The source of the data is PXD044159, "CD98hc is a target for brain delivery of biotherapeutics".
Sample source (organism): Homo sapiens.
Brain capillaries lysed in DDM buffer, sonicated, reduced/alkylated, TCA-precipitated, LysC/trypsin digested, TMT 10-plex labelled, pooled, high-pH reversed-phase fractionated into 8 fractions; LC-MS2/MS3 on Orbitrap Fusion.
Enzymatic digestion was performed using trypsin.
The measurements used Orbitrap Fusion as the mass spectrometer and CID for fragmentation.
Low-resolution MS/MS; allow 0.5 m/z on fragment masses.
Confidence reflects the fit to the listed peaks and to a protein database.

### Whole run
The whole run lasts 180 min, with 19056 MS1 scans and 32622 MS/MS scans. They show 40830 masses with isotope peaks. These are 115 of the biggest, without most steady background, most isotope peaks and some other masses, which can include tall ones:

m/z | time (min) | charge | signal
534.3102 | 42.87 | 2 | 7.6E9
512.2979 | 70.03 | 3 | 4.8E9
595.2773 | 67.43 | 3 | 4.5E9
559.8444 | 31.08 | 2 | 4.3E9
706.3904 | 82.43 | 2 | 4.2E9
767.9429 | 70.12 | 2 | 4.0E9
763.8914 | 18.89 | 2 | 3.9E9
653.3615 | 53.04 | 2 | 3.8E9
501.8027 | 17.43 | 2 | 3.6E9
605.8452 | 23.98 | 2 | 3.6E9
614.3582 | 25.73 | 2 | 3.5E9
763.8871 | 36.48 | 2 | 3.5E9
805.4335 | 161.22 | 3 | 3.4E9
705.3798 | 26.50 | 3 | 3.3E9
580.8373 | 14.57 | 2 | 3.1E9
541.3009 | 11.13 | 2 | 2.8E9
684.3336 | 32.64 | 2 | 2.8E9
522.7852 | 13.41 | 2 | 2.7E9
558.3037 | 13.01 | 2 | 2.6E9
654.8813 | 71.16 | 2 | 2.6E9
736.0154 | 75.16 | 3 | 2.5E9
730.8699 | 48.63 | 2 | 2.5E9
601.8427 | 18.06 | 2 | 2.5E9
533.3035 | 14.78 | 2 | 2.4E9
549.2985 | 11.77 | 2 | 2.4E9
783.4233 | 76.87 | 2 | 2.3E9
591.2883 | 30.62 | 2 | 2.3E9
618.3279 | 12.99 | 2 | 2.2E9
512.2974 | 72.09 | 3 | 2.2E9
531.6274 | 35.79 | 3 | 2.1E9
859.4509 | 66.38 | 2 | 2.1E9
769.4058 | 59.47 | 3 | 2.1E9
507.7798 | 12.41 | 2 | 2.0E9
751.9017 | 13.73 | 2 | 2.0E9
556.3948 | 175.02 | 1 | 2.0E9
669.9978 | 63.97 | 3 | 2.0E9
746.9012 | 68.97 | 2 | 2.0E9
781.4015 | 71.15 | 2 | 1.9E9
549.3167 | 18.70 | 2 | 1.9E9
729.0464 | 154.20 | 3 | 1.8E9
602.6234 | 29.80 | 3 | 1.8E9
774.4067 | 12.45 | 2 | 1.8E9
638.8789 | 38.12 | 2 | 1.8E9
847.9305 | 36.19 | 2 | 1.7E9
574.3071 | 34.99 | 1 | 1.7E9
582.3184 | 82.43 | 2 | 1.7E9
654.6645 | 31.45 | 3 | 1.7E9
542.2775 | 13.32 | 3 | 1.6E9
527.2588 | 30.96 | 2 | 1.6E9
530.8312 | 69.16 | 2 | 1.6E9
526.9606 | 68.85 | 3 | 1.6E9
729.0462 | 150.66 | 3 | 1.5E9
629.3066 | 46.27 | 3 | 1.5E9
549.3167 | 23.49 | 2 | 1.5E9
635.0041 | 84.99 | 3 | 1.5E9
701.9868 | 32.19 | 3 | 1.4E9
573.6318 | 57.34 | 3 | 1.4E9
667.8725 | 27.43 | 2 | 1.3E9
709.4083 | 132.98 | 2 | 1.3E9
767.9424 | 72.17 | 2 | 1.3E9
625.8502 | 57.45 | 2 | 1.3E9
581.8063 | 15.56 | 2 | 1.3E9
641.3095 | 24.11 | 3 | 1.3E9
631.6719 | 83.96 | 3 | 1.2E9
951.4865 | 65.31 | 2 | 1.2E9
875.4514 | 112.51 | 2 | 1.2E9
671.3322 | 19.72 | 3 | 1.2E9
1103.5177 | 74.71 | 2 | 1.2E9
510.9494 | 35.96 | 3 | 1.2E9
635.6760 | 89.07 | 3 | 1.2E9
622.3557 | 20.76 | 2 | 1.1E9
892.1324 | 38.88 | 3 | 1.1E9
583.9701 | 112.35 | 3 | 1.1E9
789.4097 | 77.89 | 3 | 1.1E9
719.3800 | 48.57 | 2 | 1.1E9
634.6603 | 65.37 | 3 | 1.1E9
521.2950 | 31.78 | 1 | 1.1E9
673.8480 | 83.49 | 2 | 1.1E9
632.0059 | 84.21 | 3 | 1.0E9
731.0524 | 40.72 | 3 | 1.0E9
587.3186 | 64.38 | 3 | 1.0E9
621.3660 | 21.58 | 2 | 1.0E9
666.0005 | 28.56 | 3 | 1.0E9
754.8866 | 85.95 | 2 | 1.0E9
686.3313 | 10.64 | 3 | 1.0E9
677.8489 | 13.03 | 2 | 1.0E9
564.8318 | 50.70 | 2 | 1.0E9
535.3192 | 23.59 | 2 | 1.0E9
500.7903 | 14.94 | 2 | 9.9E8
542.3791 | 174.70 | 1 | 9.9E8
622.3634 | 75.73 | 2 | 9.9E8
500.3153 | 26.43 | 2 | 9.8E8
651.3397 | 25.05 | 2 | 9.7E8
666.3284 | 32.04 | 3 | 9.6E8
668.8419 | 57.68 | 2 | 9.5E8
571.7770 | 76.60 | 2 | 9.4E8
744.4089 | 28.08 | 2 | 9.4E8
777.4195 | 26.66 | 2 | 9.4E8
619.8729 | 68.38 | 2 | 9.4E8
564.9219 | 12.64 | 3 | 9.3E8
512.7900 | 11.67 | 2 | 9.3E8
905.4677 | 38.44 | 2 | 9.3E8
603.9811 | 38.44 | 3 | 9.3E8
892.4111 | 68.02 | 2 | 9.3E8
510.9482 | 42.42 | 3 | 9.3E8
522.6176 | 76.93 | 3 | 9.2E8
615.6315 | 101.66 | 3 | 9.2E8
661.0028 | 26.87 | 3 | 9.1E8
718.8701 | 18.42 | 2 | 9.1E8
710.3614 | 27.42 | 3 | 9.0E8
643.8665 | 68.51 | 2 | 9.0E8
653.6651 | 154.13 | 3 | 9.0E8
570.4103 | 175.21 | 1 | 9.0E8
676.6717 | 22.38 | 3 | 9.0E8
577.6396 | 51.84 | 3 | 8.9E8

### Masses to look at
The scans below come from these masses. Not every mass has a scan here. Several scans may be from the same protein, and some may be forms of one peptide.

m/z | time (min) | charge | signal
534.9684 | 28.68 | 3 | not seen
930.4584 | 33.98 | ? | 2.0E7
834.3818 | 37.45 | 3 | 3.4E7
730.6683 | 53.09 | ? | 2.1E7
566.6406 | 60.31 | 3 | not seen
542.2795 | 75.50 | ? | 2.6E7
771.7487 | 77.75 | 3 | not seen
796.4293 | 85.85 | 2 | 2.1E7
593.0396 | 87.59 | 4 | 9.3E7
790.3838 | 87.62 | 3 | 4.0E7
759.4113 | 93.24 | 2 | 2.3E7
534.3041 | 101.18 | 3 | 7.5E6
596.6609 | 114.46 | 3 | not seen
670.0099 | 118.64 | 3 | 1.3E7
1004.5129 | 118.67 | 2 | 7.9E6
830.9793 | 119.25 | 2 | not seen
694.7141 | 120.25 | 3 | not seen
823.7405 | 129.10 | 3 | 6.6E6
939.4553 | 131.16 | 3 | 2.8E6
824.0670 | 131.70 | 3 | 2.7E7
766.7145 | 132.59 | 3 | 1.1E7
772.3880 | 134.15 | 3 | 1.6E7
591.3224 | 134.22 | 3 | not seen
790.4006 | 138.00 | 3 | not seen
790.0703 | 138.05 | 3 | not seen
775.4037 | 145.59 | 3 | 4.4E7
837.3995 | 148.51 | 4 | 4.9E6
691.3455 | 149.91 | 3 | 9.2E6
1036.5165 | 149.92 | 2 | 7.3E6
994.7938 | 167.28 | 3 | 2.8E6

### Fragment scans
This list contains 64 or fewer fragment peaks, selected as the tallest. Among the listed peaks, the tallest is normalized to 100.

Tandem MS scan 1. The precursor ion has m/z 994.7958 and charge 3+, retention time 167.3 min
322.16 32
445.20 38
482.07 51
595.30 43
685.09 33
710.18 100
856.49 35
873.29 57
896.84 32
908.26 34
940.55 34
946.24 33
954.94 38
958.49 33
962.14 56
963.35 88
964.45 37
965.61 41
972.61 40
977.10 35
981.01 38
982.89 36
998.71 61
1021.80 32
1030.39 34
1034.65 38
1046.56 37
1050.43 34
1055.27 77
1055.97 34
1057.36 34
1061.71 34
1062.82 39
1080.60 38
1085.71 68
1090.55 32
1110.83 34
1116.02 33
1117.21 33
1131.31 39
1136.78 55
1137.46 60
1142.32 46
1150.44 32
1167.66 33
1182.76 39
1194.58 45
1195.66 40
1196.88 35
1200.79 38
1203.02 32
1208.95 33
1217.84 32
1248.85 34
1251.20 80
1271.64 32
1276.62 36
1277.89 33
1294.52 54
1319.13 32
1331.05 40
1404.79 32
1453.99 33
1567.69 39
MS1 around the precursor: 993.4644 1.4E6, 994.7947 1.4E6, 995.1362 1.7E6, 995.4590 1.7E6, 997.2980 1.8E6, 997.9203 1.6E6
Assignment: (tmt)-LVENTDETYC(cam)IDNEALYDIC(cam)FR 0.99
Protein: Tubulin beta-4A chain (TUBB4A, P04350) (or a close relative)
Fragment assignments: 322.16 (y2), 482.07 (y3), 595.30 (y4), 710.18 (y5), 873.29 (y6), 963.35 (b14++), 977.10 (y15++), 998.71 (b15++), 1030.39 (b7), 1055.27 (b16++), 1057.36 (y8), 1137.46 (b17++), 1194.58 (b18++), 1251.20 (b19++), 1294.52 (b9), 1331.05 (b20++), 1404.79 (b21++), 1567.69 (b11)

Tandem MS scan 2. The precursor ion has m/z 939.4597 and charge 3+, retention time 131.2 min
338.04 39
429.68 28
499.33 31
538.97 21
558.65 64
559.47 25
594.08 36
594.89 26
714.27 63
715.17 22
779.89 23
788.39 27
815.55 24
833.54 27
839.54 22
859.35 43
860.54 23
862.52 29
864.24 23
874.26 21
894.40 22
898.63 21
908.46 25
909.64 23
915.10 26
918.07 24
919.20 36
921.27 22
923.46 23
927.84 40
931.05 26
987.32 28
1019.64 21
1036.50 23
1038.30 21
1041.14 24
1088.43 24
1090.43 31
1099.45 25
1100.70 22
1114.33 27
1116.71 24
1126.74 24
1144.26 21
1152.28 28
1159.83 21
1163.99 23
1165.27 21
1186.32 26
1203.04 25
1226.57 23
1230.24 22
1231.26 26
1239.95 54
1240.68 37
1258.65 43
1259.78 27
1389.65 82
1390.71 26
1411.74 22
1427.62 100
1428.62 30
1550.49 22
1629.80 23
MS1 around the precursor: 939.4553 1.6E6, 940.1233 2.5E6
Assignment: (tmt)-GVLC(cam)EAQEAAMPEIQEQIHDYR 0.90
Protein: Rho guanine nucleotide exchange factor 11 (ARHGEF11, O15085)
Fragment assignments: 338.04 (y2), 499.33 (b3), 714.27 (y11++), 779.89 (y12++), 788.39 (b5), 815.55 (y13++), 859.35 (b6), 860.54 (b6 M+1), 1088.43 (y8), 1099.45 (b8-NH3), 1114.33 (b18++), 1159.83 (y19++), 1231.26 (b20-H2O++), 1239.95 (b20++), 1258.65 (b10), 1259.78 (b10 M+1), 1389.65 (b11), 1390.71 (b11 M+1), 1427.62 (y11), 1428.62 (y11 M+1), 1629.80 (y13)

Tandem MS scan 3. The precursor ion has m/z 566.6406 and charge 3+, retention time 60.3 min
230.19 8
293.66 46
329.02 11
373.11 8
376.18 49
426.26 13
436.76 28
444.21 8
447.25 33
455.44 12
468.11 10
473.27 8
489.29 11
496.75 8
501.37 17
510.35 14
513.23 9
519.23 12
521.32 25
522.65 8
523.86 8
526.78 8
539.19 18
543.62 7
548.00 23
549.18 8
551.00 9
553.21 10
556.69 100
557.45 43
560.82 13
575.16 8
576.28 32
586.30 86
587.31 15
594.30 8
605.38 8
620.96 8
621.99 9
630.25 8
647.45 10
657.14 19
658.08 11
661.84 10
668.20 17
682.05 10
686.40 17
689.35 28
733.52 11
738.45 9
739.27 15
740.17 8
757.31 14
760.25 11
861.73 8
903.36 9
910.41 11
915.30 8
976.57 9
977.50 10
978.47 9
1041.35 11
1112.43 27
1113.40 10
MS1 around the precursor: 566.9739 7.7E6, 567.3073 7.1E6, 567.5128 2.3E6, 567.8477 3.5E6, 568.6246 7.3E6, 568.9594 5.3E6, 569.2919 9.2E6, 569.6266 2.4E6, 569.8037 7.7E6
Assignment: HLVESTNEMAPLK(tmt) 0.75
Protein: UDP-glucose:glycoprotein glucosyltransferase 1 (UGGT1, Q9NYU2), if the peptide is right
Fragment assignments: 293.66 (y3++), 376.18 (y1), 489.29 (y2), 521.32 (b9++), 556.69 (b10++), 560.82 (parent-H2O+++), 586.30 (y3), 587.31 (y3 M+1), 605.38 (b11++), 661.84 (b12++), 910.41 (b8), 1041.35 (b9), 1112.43 (b10), 1113.40 (b10 M+1)

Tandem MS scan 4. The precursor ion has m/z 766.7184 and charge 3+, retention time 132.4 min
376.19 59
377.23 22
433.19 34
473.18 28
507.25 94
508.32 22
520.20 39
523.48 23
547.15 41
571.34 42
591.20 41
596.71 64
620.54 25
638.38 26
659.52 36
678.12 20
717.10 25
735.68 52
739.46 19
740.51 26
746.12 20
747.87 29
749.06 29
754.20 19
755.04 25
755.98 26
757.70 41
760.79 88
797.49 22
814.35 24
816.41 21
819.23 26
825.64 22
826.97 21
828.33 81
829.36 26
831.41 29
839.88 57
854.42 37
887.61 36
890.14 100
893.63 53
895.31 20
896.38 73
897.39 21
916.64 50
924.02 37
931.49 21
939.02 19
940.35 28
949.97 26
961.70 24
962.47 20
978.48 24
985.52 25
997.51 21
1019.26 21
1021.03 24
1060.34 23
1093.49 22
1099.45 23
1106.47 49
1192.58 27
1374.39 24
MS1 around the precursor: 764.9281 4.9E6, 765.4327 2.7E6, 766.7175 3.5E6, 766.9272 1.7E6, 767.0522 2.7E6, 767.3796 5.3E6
Assignment: (tmt)-VEIPC(cam)PPAVSEADLATDER 0.99
Protein: Microtubule-associated protein 2 (MAP2, P11137)
Fragment assignments: 520.20 (y4), 571.34 (b3), 591.20 (y5), 596.71 (b9++), 735.68 (y14++), 740.51 (b12++), 760.79 (parent-H2O+++), 819.23 (y7), 828.33 (b5), 829.36 (b5 M+1), 854.42 (b14++), 890.14 (b15++), 931.49 (b16-H2O++), 940.35 (b16++), 985.52 (y18++), 1093.49 (b8), 1106.47 (y10), 1192.58 (b9)

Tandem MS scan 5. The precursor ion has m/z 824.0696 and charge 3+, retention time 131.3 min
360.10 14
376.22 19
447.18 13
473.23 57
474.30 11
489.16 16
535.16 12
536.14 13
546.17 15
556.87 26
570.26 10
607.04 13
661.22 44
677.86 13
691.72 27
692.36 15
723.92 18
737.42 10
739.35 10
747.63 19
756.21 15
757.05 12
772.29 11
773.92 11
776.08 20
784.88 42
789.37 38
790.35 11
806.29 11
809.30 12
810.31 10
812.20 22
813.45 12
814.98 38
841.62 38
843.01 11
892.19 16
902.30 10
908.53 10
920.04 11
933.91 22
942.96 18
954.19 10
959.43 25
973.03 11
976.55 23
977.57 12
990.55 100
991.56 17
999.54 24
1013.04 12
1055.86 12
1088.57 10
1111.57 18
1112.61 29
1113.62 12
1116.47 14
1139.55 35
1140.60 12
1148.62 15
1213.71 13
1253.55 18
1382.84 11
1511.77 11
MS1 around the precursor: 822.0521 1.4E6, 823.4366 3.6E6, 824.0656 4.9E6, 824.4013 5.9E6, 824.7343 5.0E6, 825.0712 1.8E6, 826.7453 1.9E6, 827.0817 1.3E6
Assignment: (tmt)-LLIDEYYNEEGLQN(deam)GEGQR 0.98
Protein: Protein 4.2 (EPB42, P16452)
Fragment assignments: 360.10 (y3), 489.16 (y4), 546.17 (y5), 661.22 (y6), 691.72 (b9++), 772.29 (y7-NH3), 776.08 (b11-H2O++), 784.88 (b11++), 789.37 (y7), 790.35 (y7 M+1), 841.62 (b12++), 902.30 (y8), 959.43 (y9), 976.55 (b6), 977.57 (b6 M+1), 1088.57 (y10), 1111.57 (a7), 1139.55 (b7), 1140.60 (b7 M+1), 1148.62 (b18++), 1253.55 (b8), 1511.77 (b10)

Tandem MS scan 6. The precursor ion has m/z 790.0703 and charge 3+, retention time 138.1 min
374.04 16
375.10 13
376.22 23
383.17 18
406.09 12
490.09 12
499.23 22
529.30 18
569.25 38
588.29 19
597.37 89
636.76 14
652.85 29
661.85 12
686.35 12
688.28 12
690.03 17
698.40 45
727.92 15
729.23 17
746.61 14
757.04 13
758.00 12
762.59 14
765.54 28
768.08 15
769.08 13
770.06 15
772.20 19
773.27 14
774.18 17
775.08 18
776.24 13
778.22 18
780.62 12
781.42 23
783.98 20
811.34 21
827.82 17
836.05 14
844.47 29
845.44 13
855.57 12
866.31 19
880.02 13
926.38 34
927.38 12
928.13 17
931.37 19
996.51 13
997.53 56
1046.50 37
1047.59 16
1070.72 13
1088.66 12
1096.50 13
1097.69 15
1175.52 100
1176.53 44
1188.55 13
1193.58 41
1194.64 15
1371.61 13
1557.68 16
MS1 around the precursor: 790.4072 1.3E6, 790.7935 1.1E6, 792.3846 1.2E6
Assignment: (tmt)-LWSLDSDEPVADIEGHTVR 0.99
Protein: U4/U6 small nuclear ribonucleoprotein Prp4 (PRPF4, O43172)
Fragment assignments: 499.23 (y9++), 529.30 (b2), 569.25 (y5), 597.37 (y11++), 636.76 (b9++), 661.85 (y12++), 686.35 (b10++), 698.40 (y6), 783.98 (parent-H2O+++), 811.34 (y7), 836.05 (b13++), 844.47 (b5), 845.44 (b5 M+1), 926.38 (y8), 927.38 (y8 M+1), 931.37 (b6), 997.53 (y9 or b16++), 1046.50 (b7), 1047.59 (b7 M+1), 1088.66 (b18-H2O++), 1096.50 (y10), 1097.69 (b18++), 1175.52 (b8), 1176.53 (b8 M+1), 1193.58 (y11), 1194.64 (y11 M+1), 1371.61 (b10), 1557.68 (b12)

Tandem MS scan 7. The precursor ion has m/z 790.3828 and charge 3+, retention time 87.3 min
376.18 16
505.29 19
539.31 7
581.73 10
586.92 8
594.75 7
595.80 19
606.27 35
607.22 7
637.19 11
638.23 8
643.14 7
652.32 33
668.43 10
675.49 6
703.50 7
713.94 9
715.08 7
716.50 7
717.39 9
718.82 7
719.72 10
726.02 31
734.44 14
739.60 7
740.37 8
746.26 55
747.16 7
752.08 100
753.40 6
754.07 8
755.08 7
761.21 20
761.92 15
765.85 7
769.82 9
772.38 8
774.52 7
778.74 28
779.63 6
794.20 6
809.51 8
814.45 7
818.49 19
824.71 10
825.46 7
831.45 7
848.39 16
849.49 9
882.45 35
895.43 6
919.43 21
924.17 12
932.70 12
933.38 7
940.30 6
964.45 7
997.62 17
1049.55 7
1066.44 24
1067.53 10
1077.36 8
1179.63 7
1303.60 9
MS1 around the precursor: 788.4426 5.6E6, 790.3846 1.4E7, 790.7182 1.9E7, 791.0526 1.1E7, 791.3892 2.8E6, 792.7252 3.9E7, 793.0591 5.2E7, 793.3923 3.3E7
Assignment: DPDDHTVC(cam)HLLFANQTEK(tmt) 0.99
Protein: NADH-cytochrome b5 reductase 3 (CYB5R3, P00387)
Fragment assignments: 376.18 (y1), 505.29 (y2), 539.31 (b9++), 595.80 (b10++), 606.27 (y3), 607.22 (y3 M+1), 652.32 (b11++), 719.72 (y16+++), 726.02 (b12++), 734.44 (y4), 752.08 (y17+++), 761.21 (b13++), 818.49 (b14++), 831.45 (y5-NH3), 848.39 (y5), 849.49 (y5 M+1), 882.45 (b15++), 895.43 (y13++), 919.43 (y6), 932.70 (b16++), 940.30 (b8), 964.45 (y14++), 997.62 (b17++), 1049.55 (y7-NH3), 1066.44 (y7), 1067.53 (y7 M+1), 1077.36 (b9), 1179.63 (y8), 1303.60 (b11)

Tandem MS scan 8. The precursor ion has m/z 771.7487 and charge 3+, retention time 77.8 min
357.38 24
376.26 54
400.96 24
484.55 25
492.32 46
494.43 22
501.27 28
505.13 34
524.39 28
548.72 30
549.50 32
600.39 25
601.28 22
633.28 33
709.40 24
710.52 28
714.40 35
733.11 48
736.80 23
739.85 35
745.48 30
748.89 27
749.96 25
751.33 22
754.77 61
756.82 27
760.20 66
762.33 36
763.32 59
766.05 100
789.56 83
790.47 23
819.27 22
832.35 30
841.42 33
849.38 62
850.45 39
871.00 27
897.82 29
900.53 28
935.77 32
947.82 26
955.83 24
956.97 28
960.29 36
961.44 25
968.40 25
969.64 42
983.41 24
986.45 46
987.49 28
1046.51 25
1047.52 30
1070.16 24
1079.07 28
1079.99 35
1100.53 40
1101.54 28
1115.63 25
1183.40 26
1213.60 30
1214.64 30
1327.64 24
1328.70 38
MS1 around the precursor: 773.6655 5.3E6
Assignment: (tmt)-GDAQISVTLVNHSEQEK(tmt) 0.99
Protein: Protein 4.2 (EPB42, P16452)
Fragment assignments: 376.26 (y1), 492.32 (b8-H2O++), 501.27 (b8++), 505.13 (y2 or y11+++), 548.72 (b9-H2O++), 600.39 (y8++), 633.28 (y3), 714.40 (b5), 733.11 (b12++), 756.82 (y11++), 762.33 (y4), 766.05 (parent-H2O+++), 841.42 (b14++), 849.38 (y5), 850.45 (y5 M+1), 900.53 (b7), 956.97 (y15++), 968.40 (y6-H2O), 969.64 (b16++), 986.45 (y6), 987.49 (y6 M+1), 1100.53 (y7), 1101.54 (y7 M+1), 1213.60 (b10), 1327.64 (b11)

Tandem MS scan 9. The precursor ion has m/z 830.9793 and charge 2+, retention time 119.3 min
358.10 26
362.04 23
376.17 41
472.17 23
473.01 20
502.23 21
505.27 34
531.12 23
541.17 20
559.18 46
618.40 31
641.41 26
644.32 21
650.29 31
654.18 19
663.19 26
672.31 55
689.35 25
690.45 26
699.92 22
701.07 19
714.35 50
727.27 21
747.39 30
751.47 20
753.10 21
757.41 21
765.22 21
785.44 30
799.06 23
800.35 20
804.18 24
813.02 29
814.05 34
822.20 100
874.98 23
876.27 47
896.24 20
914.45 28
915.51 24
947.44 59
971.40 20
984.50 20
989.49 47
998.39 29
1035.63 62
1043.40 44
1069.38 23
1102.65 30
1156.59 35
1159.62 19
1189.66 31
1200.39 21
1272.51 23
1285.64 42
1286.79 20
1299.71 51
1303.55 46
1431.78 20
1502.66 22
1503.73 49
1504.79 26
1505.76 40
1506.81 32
Assignment: (tmt)-QNSIIEELEK(tmt) 0.99
Protein: Angiopoietin-2 (ANGPT2, O15123)
Fragment assignments: 358.10 (b1), 376.17 (y1), 472.17 (b2), 505.27 (y2), 531.12 (a3), 541.17 (b3-H2O), 559.18 (b3), 618.40 (y3), 644.32 (a4), 672.31 (b4), 747.39 (y4), 757.41 (a5), 785.44 (b5), 822.20 (parent-H2O++), 876.27 (y5), 914.45 (b6), 989.49 (y6), 1043.40 (b7), 1102.65 (y7), 1156.59 (b8), 1189.66 (y8), 1285.64 (b9), 1286.79 (b9 M+1), 1303.55 (y9)

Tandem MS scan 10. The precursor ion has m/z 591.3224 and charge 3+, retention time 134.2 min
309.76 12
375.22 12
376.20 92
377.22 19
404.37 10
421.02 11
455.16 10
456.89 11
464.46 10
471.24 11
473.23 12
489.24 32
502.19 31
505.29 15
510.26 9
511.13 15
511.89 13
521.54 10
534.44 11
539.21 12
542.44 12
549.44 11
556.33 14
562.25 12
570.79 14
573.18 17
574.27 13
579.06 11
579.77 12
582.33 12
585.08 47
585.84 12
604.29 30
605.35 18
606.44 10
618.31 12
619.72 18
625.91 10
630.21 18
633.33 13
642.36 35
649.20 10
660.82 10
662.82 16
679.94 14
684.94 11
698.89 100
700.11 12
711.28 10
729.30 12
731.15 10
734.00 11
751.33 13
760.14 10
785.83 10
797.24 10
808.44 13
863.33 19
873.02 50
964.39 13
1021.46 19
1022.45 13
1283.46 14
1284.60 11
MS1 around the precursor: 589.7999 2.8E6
Assignment: (tmt)-EVFEETGFDIK(tmt) 0.99
Protein: m7GpppN-mRNA hydrolase (DCP2, Q8IU60)
Fragment assignments: 376.20 (y1), 377.22 (y1 M+1), 455.16 (y6++), 471.24 (y2-H2O), 489.24 (y2), 502.19 (b7-H2O++), 511.13 (b7++), 585.08 (b8++), 604.29 (y3), 633.33 (b9-H2O++), 642.36 (b9++), 698.89 (b10++), 751.33 (y4), 808.44 (y5), 863.33 (b5), 964.39 (b6), 1021.46 (b7), 1022.45 (b7 M+1), 1283.46 (b9), 1284.60 (b9 M+1)

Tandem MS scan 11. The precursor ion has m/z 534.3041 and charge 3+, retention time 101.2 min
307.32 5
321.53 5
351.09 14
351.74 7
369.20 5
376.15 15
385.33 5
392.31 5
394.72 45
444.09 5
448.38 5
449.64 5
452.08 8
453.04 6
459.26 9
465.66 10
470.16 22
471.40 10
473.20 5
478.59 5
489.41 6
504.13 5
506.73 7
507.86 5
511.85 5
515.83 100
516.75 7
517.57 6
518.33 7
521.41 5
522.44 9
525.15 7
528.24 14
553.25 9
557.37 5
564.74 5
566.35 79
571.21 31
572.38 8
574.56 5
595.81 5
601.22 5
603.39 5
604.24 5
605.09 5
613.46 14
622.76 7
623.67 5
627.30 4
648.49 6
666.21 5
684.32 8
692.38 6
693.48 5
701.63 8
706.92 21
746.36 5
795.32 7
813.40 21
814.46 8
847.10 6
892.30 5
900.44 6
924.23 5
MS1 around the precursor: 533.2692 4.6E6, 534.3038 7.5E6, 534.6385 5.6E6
Assignment: STPAITLESPDIK(tmt) 0.99
Protein: NADH-cytochrome b5 reductase 3 (CYB5R3, P00387)
Fragment assignments: 351.09 (y4++), 376.15 (y1), 394.72 (y5++), 459.26 (y6++), 470.16 (b5), 515.83 (y7++), 528.24 (parent-H2O+++), 553.25 (b6-H2O), 566.35 (y8++), 571.21 (b6), 572.38 (b6 M+1), 613.46 (b12++), 622.76 (y9++), 706.92 (y11++), 813.40 (b8), 814.46 (b8 M+1), 900.44 (b9)

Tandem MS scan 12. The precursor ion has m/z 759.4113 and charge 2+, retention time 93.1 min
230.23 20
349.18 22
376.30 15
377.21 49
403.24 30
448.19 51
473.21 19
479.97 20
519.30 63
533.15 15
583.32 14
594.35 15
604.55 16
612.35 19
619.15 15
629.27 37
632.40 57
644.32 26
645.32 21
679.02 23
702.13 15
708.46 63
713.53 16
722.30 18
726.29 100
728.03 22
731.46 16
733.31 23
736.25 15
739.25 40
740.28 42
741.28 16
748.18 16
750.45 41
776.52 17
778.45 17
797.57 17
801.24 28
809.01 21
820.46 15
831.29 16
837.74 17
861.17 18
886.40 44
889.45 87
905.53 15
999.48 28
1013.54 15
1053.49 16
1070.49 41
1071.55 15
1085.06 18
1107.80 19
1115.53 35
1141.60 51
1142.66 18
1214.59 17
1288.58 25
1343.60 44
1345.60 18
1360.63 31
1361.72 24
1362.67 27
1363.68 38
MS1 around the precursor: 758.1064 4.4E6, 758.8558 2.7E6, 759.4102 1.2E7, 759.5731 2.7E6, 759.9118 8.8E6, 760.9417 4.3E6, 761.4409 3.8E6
Assignment: (tmt)-FAALEQPEVER 0.99
Protein: Microtubule-associated protein 2 (MAP2, P11137)
Fragment assignments: 349.18 (a1), 377.21 (b1), 403.24 (y3), 448.19 (b2), 519.30 (b3), 629.27 (y5), 632.40 (b4), 740.28 (y6-NH3), 741.28 (y6-NH3 M+1), 750.45 (parent-H2O++), 886.40 (y7), 889.45 (b6), 999.48 (y8), 1053.49 (y9-NH3), 1070.49 (y9), 1071.55 (y9 M+1), 1115.53 (b8), 1141.60 (y10), 1142.66 (y10 M+1), 1214.59 (b9), 1343.60 (b10)

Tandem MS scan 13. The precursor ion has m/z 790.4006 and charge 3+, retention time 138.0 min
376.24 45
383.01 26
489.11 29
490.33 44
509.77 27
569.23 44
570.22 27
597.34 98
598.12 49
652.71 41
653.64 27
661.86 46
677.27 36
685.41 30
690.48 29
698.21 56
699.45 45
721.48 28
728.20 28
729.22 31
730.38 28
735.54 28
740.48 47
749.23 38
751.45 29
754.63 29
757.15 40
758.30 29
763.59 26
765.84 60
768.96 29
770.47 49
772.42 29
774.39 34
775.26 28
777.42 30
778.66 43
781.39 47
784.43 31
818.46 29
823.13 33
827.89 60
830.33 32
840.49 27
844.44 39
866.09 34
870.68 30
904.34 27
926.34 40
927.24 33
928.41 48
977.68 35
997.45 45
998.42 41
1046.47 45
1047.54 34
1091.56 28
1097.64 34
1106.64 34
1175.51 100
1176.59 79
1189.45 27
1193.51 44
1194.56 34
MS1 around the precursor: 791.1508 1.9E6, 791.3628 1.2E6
Assignment: (tmt)-LWSLDSDEPVADIEGHTVR isolated at M+1 0.75; else (tmt)-LWSLDSDEPVADIEGHTVR(cit) 0.10
Protein: U4/U6 small nuclear ribonucleoprotein Prp4 (PRPF4, O43172)
Fragment assignments, assuming the first: 569.23 (y5), 597.34 (y11++), 661.86 (y12++), 698.21 (y6), 844.44 (b5), 926.34 (y8), 997.45 (y9 or b16++), 1046.47 (b7), 1047.54 (b7 M+1), 1097.64 (b18++), 1175.51 (b8), 1176.59 (b8 M+1), 1193.51 (y11), 1194.56 (y11 M+1)

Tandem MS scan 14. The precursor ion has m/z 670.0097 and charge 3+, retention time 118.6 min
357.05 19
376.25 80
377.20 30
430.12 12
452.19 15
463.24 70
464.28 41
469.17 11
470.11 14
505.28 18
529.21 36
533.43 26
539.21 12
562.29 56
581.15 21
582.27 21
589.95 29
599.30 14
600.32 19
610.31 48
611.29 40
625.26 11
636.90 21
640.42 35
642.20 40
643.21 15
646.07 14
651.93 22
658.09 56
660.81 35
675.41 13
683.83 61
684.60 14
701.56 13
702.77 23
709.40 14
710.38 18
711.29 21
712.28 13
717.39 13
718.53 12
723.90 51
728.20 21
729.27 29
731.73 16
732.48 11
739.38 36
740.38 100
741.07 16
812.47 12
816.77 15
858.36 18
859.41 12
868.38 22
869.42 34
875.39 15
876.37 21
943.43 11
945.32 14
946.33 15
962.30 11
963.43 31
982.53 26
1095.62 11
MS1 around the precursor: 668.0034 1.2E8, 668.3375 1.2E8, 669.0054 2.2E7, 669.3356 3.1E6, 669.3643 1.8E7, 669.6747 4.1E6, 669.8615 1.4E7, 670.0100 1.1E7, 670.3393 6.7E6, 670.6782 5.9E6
Assignment: NDEAVLSTIQNNFGEK(tmt) 0.99
Protein: GTPase IMAP family member 8 (GIMAP8, Q8ND71)
Fragment assignments: 376.25 (y1), 430.12 (b4), 463.24 (b9-H2O++), 469.17 (y6++), 505.28 (y2), 529.21 (b5), 533.43 (y7++), 562.29 (y3), 589.95 (y8++), 625.26 (b6-NH3), 640.42 (y9++), 642.20 (b6), 643.21 (b6 M+1), 683.83 (y10++), 709.40 (y4), 711.29 (b7-H2O), 723.90 (b13++), 729.27 (b7), 740.38 (y11++), 943.43 (b9)

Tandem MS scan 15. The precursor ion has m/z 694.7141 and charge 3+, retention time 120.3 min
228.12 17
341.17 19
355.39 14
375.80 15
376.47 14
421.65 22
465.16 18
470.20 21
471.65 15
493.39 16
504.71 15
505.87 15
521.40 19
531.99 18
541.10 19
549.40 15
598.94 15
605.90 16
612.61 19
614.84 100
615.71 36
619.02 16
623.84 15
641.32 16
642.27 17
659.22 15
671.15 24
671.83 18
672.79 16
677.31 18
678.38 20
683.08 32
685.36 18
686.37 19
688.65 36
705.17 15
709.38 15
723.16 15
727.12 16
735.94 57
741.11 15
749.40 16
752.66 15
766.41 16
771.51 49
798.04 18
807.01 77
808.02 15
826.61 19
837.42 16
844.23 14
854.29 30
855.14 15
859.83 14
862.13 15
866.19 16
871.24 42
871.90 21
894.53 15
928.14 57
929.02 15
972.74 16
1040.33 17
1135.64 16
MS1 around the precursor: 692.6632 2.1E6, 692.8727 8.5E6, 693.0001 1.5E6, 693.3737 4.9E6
Assignment: INLEAAELGEISDIHTK(tmt) 0.99
Protein: Serine/threonine-protein kinase TBK1 (TBK1, Q9UHD2)
Fragment assignments: 228.12 (b2), 341.17 (b3), 470.20 (b4), 541.10 (b5), 614.84 (y9++), 671.83 (y10++), 678.38 (b13++), 688.65 (parent-H2O+++), 709.38 (y4-H2O), 735.94 (y11++), 771.51 (y12++), 807.01 (y13++), 854.29 (b8 or b16++), 871.24 (y14++), 928.14 (y15++), 1040.33 (b10)

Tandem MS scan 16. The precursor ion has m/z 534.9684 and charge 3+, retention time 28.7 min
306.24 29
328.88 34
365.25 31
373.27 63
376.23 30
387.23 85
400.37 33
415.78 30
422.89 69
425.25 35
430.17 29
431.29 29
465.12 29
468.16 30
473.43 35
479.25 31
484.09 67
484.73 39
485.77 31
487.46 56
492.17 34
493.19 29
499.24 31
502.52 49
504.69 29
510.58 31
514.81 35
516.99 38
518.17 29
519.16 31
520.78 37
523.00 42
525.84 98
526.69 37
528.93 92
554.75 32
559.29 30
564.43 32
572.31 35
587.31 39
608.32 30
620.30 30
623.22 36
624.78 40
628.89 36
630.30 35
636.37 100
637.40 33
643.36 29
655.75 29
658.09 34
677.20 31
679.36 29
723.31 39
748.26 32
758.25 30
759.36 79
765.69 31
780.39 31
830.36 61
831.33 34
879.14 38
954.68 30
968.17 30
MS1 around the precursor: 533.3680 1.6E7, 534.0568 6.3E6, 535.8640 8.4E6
Assignment: (tmt)-VAVHHAEAEALAR 0.99
Protein: Acyl-coenzyme A thioesterase MBLAC2 (MBLAC2, Q68D91)
Fragment assignments: 400.37 (b2), 415.78 (y8++ or b10+++), 422.89 (b6++), 430.17 (y4), 484.09 (y9++), 487.46 (b7++), 499.24 (b3), 523.00 (b8++), 528.93 (parent-H2O+++), 559.29 (y5), 587.31 (b9++), 630.30 (y6), 636.37 (b4), 637.40 (b4 M+1), 679.36 (b11++), 759.36 (y7), 830.36 (y8), 831.33 (y8 M+1)

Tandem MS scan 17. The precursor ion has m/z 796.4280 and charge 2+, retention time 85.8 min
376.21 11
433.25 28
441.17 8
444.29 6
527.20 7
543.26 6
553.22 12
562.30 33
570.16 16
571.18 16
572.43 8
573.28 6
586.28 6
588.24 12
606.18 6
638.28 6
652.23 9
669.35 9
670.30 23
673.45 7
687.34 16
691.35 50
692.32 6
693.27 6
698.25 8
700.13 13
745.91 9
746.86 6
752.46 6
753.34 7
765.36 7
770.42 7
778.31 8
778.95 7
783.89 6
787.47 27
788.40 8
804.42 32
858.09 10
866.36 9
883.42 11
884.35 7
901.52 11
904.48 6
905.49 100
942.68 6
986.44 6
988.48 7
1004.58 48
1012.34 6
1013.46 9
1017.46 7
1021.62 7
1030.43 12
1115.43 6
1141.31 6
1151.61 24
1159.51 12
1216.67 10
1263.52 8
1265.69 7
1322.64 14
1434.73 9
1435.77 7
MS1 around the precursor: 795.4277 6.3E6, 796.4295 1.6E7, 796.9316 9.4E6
Assignment: TPAGNFVTLEEGK(tmt) 0.99
Protein: Nicotinamide phosphoribosyltransferase (NAMPT, P43490)
Fragment assignments: 376.21 (y1), 433.25 (y2), 441.17 (b5), 562.30 (y3), 570.16 (b6-H2O), 588.24 (b6), 669.35 (b7-H2O), 670.30 (b7-NH3), 687.34 (b7), 691.35 (y4), 692.32 (y4 M+1), 745.91 (y12++), 770.42 (b8-H2O), 787.47 (parent-H2O++), 804.42 (y5), 883.42 (b9-H2O), 901.52 (b9), 905.49 (y6), 986.44 (y7-H2O), 1004.58 (y7), 1013.46 (b10-NH3), 1030.43 (b10), 1151.61 (y8), 1159.51 (b11), 1216.67 (b12), 1265.69 (y9), 1322.64 (y10)

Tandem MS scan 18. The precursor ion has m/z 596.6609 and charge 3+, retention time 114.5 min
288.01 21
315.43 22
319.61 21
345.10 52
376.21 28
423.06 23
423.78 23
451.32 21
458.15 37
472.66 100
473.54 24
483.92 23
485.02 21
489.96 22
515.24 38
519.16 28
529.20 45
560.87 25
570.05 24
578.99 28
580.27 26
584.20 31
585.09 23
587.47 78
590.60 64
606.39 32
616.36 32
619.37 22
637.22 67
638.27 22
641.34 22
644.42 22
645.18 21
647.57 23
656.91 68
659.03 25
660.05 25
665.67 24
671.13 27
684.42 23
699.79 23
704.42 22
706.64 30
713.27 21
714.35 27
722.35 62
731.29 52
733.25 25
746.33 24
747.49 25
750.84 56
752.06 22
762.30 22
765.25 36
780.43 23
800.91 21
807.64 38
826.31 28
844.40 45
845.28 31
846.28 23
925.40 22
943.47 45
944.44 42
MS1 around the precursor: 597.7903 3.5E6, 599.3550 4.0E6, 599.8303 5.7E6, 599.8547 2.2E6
Assignment: (tmt)-GSEQDVVIDTGLGLR 0.99
Protein: Acyl-coenzyme A thioesterase MBLAC2 (MBLAC2, Q68D91)
Fragment assignments: 288.01 (y2), 345.10 (y3), 458.15 (y4), 472.66 (b7++ or y9++), 515.24 (y5), 529.20 (b8++), 590.60 (parent-H2O+++), 616.36 (y6), 637.22 (b10++), 656.91 (b11-H2O++), 665.67 (b11++), 713.27 (b12-H2O++ or y7-H2O), 722.35 (b12++), 731.29 (y7), 746.33 (b5), 750.84 (b13++), 807.64 (b14++), 844.40 (y8), 943.47 (y9)

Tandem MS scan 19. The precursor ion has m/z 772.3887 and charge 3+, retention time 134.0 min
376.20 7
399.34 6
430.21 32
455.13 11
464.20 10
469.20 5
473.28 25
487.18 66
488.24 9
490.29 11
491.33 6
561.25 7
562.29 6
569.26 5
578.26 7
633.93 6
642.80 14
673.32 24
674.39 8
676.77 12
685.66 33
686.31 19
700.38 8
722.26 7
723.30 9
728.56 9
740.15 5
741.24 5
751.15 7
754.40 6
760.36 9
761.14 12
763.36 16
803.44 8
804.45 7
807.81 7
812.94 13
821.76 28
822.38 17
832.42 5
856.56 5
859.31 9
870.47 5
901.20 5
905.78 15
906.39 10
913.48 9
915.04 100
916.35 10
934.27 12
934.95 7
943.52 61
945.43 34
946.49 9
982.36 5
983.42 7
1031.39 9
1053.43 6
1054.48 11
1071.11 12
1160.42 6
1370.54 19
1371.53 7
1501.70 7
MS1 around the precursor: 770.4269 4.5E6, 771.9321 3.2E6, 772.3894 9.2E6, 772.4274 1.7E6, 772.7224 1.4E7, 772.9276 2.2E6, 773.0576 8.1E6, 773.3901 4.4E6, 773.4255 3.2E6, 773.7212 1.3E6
Assignment: DK(tmt)EETLPLEDGWWGPGTR 0.98
Protein: Epoxide hydrolase 1 (EPHX1, P07099)
Fragment assignments: 430.21 (y4), 455.13 (b2-H2O), 469.20 (y5-H2O), 473.28 (b2 or b6++), 487.18 (y5), 488.24 (y5 M+1), 578.26 (b8++), 633.93 (b9-H2O++), 642.80 (b9++), 673.32 (y6), 674.39 (y6 M+1), 676.77 (y12-H2O++), 685.66 (y12++), 700.38 (b10++), 812.94 (b12-H2O++), 821.76 (b12++), 832.42 (b5), 859.31 (y7), 905.78 (b13-H2O++), 915.04 (b13++), 916.35 (y8), 943.52 (b14++), 945.43 (b6), 946.49 (b6 M+1), 1031.39 (y9), 1071.11 (b17++), 1160.42 (y10), 1370.54 (y12), 1371.53 (y12 M+1)

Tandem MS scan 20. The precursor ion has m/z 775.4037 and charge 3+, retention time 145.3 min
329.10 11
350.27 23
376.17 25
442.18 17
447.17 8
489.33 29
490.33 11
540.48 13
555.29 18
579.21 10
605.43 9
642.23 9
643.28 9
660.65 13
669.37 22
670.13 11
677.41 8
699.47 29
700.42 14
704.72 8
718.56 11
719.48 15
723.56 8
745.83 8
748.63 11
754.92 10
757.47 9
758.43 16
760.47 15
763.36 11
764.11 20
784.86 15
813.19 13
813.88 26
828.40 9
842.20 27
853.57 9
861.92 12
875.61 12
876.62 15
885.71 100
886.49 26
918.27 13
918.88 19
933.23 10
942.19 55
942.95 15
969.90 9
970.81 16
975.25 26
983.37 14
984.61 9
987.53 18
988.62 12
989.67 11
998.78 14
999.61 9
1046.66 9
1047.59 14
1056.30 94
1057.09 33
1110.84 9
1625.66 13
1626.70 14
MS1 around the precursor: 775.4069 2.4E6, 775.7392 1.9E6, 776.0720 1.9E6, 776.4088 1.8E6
Assignment: NVDLLSDMVQEHDEPILK(tmt) 0.99
Protein: Nucleosome assembly protein 1-like 1 (NAP1L1, P55209)
Fragment assignments: 329.10 (b3), 350.27 (y4++), 376.17 (y1), 442.18 (b4), 489.33 (y2), 490.33 (y2 M+1), 555.29 (b5), 605.43 (y8++), 642.23 (b6), 669.37 (y9++), 699.47 (y4), 700.42 (y4 M+1), 757.47 (b7), 784.86 (y11++), 813.19 (b14++), 828.40 (y5), 842.20 (y12++), 861.92 (b15++), 876.62 (y13-H2O++), 885.71 (y13++), 918.88 (b16++), 942.19 (y14++), 975.25 (b17++), 987.53 (b9), 988.62 (b9 M+1), 998.78 (y15++), 1056.30 (y16++), 1625.66 (b14), 1626.70 (b14 M+1)

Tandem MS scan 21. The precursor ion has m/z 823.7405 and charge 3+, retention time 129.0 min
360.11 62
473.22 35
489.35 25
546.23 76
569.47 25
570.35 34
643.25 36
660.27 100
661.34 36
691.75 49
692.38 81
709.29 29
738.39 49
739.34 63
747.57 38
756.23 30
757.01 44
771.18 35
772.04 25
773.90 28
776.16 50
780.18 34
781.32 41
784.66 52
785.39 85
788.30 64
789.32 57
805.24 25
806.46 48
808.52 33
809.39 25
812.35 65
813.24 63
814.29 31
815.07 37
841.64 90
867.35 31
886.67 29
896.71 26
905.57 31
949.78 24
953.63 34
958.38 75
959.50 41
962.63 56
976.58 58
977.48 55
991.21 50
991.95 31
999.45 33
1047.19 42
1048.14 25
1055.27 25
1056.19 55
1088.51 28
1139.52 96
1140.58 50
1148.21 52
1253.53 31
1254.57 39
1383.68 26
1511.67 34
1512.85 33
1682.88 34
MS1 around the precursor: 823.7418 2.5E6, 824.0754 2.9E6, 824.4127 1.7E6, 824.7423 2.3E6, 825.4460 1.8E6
Against scan 5, the neutral mass is about 0.99 Da lighter. The peaks in common include scan 5's b8, b9++, b10, b11++, b12++, b18++, y3 and y5.
Assignment: (tmt)-LLIDEYYNEEGLQNGEGQR 0.99
Protein: Protein 4.2 (EPB42, P16452)
Fragment assignments: 360.11 (y3), 546.23 (y5), 569.47 (b3), 660.27 (y6), 661.34 (y6 M+1), 691.75 (b9++), 747.57 (y13++ or b10-H2O++), 756.23 (b10++), 784.66 (b11++), 788.30 (y7), 841.64 (b12++), 896.71 (b13-H2O++), 905.57 (b13++), 953.63 (b14-H2O++), 958.38 (y9), 959.50 (y9 M+1), 962.63 (b14++), 976.58 (b6), 991.21 (b15++), 1139.52 (b7), 1140.58 (b7 M+1), 1148.21 (b18++), 1253.53 (b8), 1511.67 (b10), 1512.85 (b10 M+1)

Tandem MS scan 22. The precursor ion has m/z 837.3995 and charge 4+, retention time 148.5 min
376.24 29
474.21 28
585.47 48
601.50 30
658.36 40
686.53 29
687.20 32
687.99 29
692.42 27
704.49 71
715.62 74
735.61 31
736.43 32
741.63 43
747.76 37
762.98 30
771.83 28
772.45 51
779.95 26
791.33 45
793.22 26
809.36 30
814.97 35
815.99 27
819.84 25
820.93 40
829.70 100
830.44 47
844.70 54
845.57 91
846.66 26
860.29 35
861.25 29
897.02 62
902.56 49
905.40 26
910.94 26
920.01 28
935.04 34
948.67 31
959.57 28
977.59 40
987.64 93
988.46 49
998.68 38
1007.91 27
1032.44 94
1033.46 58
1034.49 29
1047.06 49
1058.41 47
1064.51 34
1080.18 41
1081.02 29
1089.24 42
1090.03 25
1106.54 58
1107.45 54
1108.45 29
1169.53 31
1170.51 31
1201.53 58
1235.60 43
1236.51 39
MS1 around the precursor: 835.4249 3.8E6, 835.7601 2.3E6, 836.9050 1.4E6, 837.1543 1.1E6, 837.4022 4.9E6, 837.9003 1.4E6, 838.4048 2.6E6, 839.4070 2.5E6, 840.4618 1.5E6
Assignment: (tmt)-FWEVISDEHGIDPTGTYHGDSDLQLER isolated at M+1 0.80
Protein: Tubulin beta-4A chain (TUBB4A, P04350) (or a close relative), if the peptide is right
Fragment assignments: 658.36 (y5), 692.42 (b3), 704.49 (y19+++), 771.83 (b11++), 791.33 (b4 or b19+++), 814.97 (y22+++), 829.70 (b20+++ or b12++), 844.70 (y15++), 860.29 (y7), 902.56 (y16++), 987.64 (y18++), 1007.91 (b16++), 1032.44 (y9), 1033.46 (y9 M+1), 1089.24 (b17++), 1106.54 (b7), 1169.53 (y10), 1235.60 (b8), 1236.51 (b8 M+1)

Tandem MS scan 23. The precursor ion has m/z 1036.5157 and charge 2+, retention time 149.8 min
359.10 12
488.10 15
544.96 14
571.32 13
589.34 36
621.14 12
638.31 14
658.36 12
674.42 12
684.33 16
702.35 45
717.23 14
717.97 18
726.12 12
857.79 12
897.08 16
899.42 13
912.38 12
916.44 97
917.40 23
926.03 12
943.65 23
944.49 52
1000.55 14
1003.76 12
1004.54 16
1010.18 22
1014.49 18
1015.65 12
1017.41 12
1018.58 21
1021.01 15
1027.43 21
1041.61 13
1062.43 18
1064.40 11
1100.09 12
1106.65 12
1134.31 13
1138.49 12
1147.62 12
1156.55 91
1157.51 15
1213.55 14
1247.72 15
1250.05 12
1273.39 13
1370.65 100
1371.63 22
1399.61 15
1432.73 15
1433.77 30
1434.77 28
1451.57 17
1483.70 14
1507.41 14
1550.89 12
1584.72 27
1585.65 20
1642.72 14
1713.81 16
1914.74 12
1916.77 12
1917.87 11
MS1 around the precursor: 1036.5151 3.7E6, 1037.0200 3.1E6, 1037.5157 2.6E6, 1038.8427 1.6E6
Against scan 19, the neutral mass is about 243.13 Da lighter. Shared peaks include that scan's y8 and y12. Moved by the same mass: that scan's b5 to 589.34 (b3 here), b6 to 702.35 (b4 here).
Assignment: (tmt)-EETLPLEDGWWGPGTR 0.99
Protein: Epoxide hydrolase 1 (EPHX1, P07099)
Fragment assignments: 359.10 (b1), 488.10 (b2), 571.32 (b3-H2O), 589.34 (b3), 674.42 (a4), 684.33 (b4-H2O), 702.35 (b4), 899.42 (y8-NH3), 912.38 (b6), 916.44 (y8), 917.40 (y8 M+1), 1027.43 (parent-H2O++), 1041.61 (b7), 1138.49 (b8-H2O), 1156.55 (b8), 1157.51 (b8 M+1), 1213.55 (b9), 1370.65 (y12), 1371.63 (y12 M+1), 1399.61 (b10), 1483.70 (y13), 1584.72 (y14), 1642.72 (b12), 1713.81 (y15)

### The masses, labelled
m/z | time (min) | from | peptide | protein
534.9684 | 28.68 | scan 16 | (tmt)-VAVHHAEAEALAR | MBLAC2
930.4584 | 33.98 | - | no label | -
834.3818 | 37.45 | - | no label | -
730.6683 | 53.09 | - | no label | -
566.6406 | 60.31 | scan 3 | HLVESTNEMAPLK(tmt) (uncertain) | UGGT1, if the peptide is right
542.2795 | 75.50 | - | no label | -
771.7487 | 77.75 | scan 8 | (tmt)-GDAQISVTLVNHSEQEK(tmt) | EPB42
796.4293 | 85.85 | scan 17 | TPAGNFVTLEEGK(tmt) | NAMPT
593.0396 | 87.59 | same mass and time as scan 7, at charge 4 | DPDDHTVC(cam)HLLFANQTEK(tmt) | CYB5R3
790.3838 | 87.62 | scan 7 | DPDDHTVC(cam)HLLFANQTEK(tmt) | CYB5R3
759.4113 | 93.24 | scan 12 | (tmt)-FAALEQPEVER | MAP2
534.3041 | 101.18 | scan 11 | STPAITLESPDIK(tmt) | CYB5R3
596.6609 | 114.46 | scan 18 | (tmt)-GSEQDVVIDTGLGLR | MBLAC2
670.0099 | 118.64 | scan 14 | NDEAVLSTIQNNFGEK(tmt) | GIMAP8
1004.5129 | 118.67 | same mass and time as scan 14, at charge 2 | NDEAVLSTIQNNFGEK(tmt) | GIMAP8
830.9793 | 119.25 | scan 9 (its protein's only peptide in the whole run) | (tmt)-QNSIIEELEK(tmt) | ANGPT2 (rests on one peptide)
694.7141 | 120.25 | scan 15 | INLEAAELGEISDIHTK(tmt) | TBK1
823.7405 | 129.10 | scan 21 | (tmt)-LLIDEYYNEEGLQNGEGQR | EPB42
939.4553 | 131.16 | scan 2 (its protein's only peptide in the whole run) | (tmt)-GVLC(cam)EAQEAAMPEIQEQIHDYR | ARHGEF11 (rests on one peptide)
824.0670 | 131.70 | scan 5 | (tmt)-LLIDEYYNEEGLQN(deam)GEGQR | EPB42
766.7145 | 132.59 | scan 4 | (tmt)-VEIPC(cam)PPAVSEADLATDER | MAP2
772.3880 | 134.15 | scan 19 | DK(tmt)EETLPLEDGWWGPGTR | EPHX1
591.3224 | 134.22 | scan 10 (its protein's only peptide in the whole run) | (tmt)-EVFEETGFDIK(tmt) | DCP2 (rests on one peptide)
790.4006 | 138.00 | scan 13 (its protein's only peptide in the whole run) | (tmt)-LWSLDSDEPVADIEGHTVR isolated at M+1 (uncertain) | PRPF4 (rests on one peptide)
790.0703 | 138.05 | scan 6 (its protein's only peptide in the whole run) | (tmt)-LWSLDSDEPVADIEGHTVR | PRPF4 (rests on one peptide)
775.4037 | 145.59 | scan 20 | NVDLLSDMVQEHDEPILK(tmt) | NAP1L1
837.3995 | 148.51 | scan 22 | (tmt)-FWEVISDEHGIDPTGTYHGDSDLQLER isolated at M+1 (uncertain) | TUBB4A (or a close relative), if the peptide is right
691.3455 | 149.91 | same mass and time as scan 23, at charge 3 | (tmt)-EETLPLEDGWWGPGTR | EPHX1
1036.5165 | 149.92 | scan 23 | (tmt)-EETLPLEDGWWGPGTR | EPHX1
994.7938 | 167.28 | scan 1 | (tmt)-LVENTDETYC(cam)IDNEALYDIC(cam)FR | TUBB4A (or a close relative)

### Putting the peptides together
- Scans 4 and 12: 2 peptides of Microtubule-associated protein 2 (MAP2, P11137). These scans cover residues 1171-1189 and 1311-1321 of its 1827 residues.
- Scans 5, 8 and 21: 2 peptides of Protein 4.2 (EPB42, P16452). These scans cover residues 302-320 and 489-505 of its 691 residues.
- Scans 7 and 11: 2 peptides of NADH-cytochrome b5 reductase 3 (CYB5R3, P00387). These scans cover residues 30-42 and 197-214 of its 301 residues.
- Scans 16 and 18: 2 peptides of Acyl-coenzyme A thioesterase MBLAC2 (MBLAC2, Q68D91). These scans cover residues 37-51 and 98-110 of its 279 residues.
- Scans 19 and 23: 2 peptides of Epoxide hydrolase 1 (EPHX1, P07099). These scans cover residues 22-39 of its 455 residues.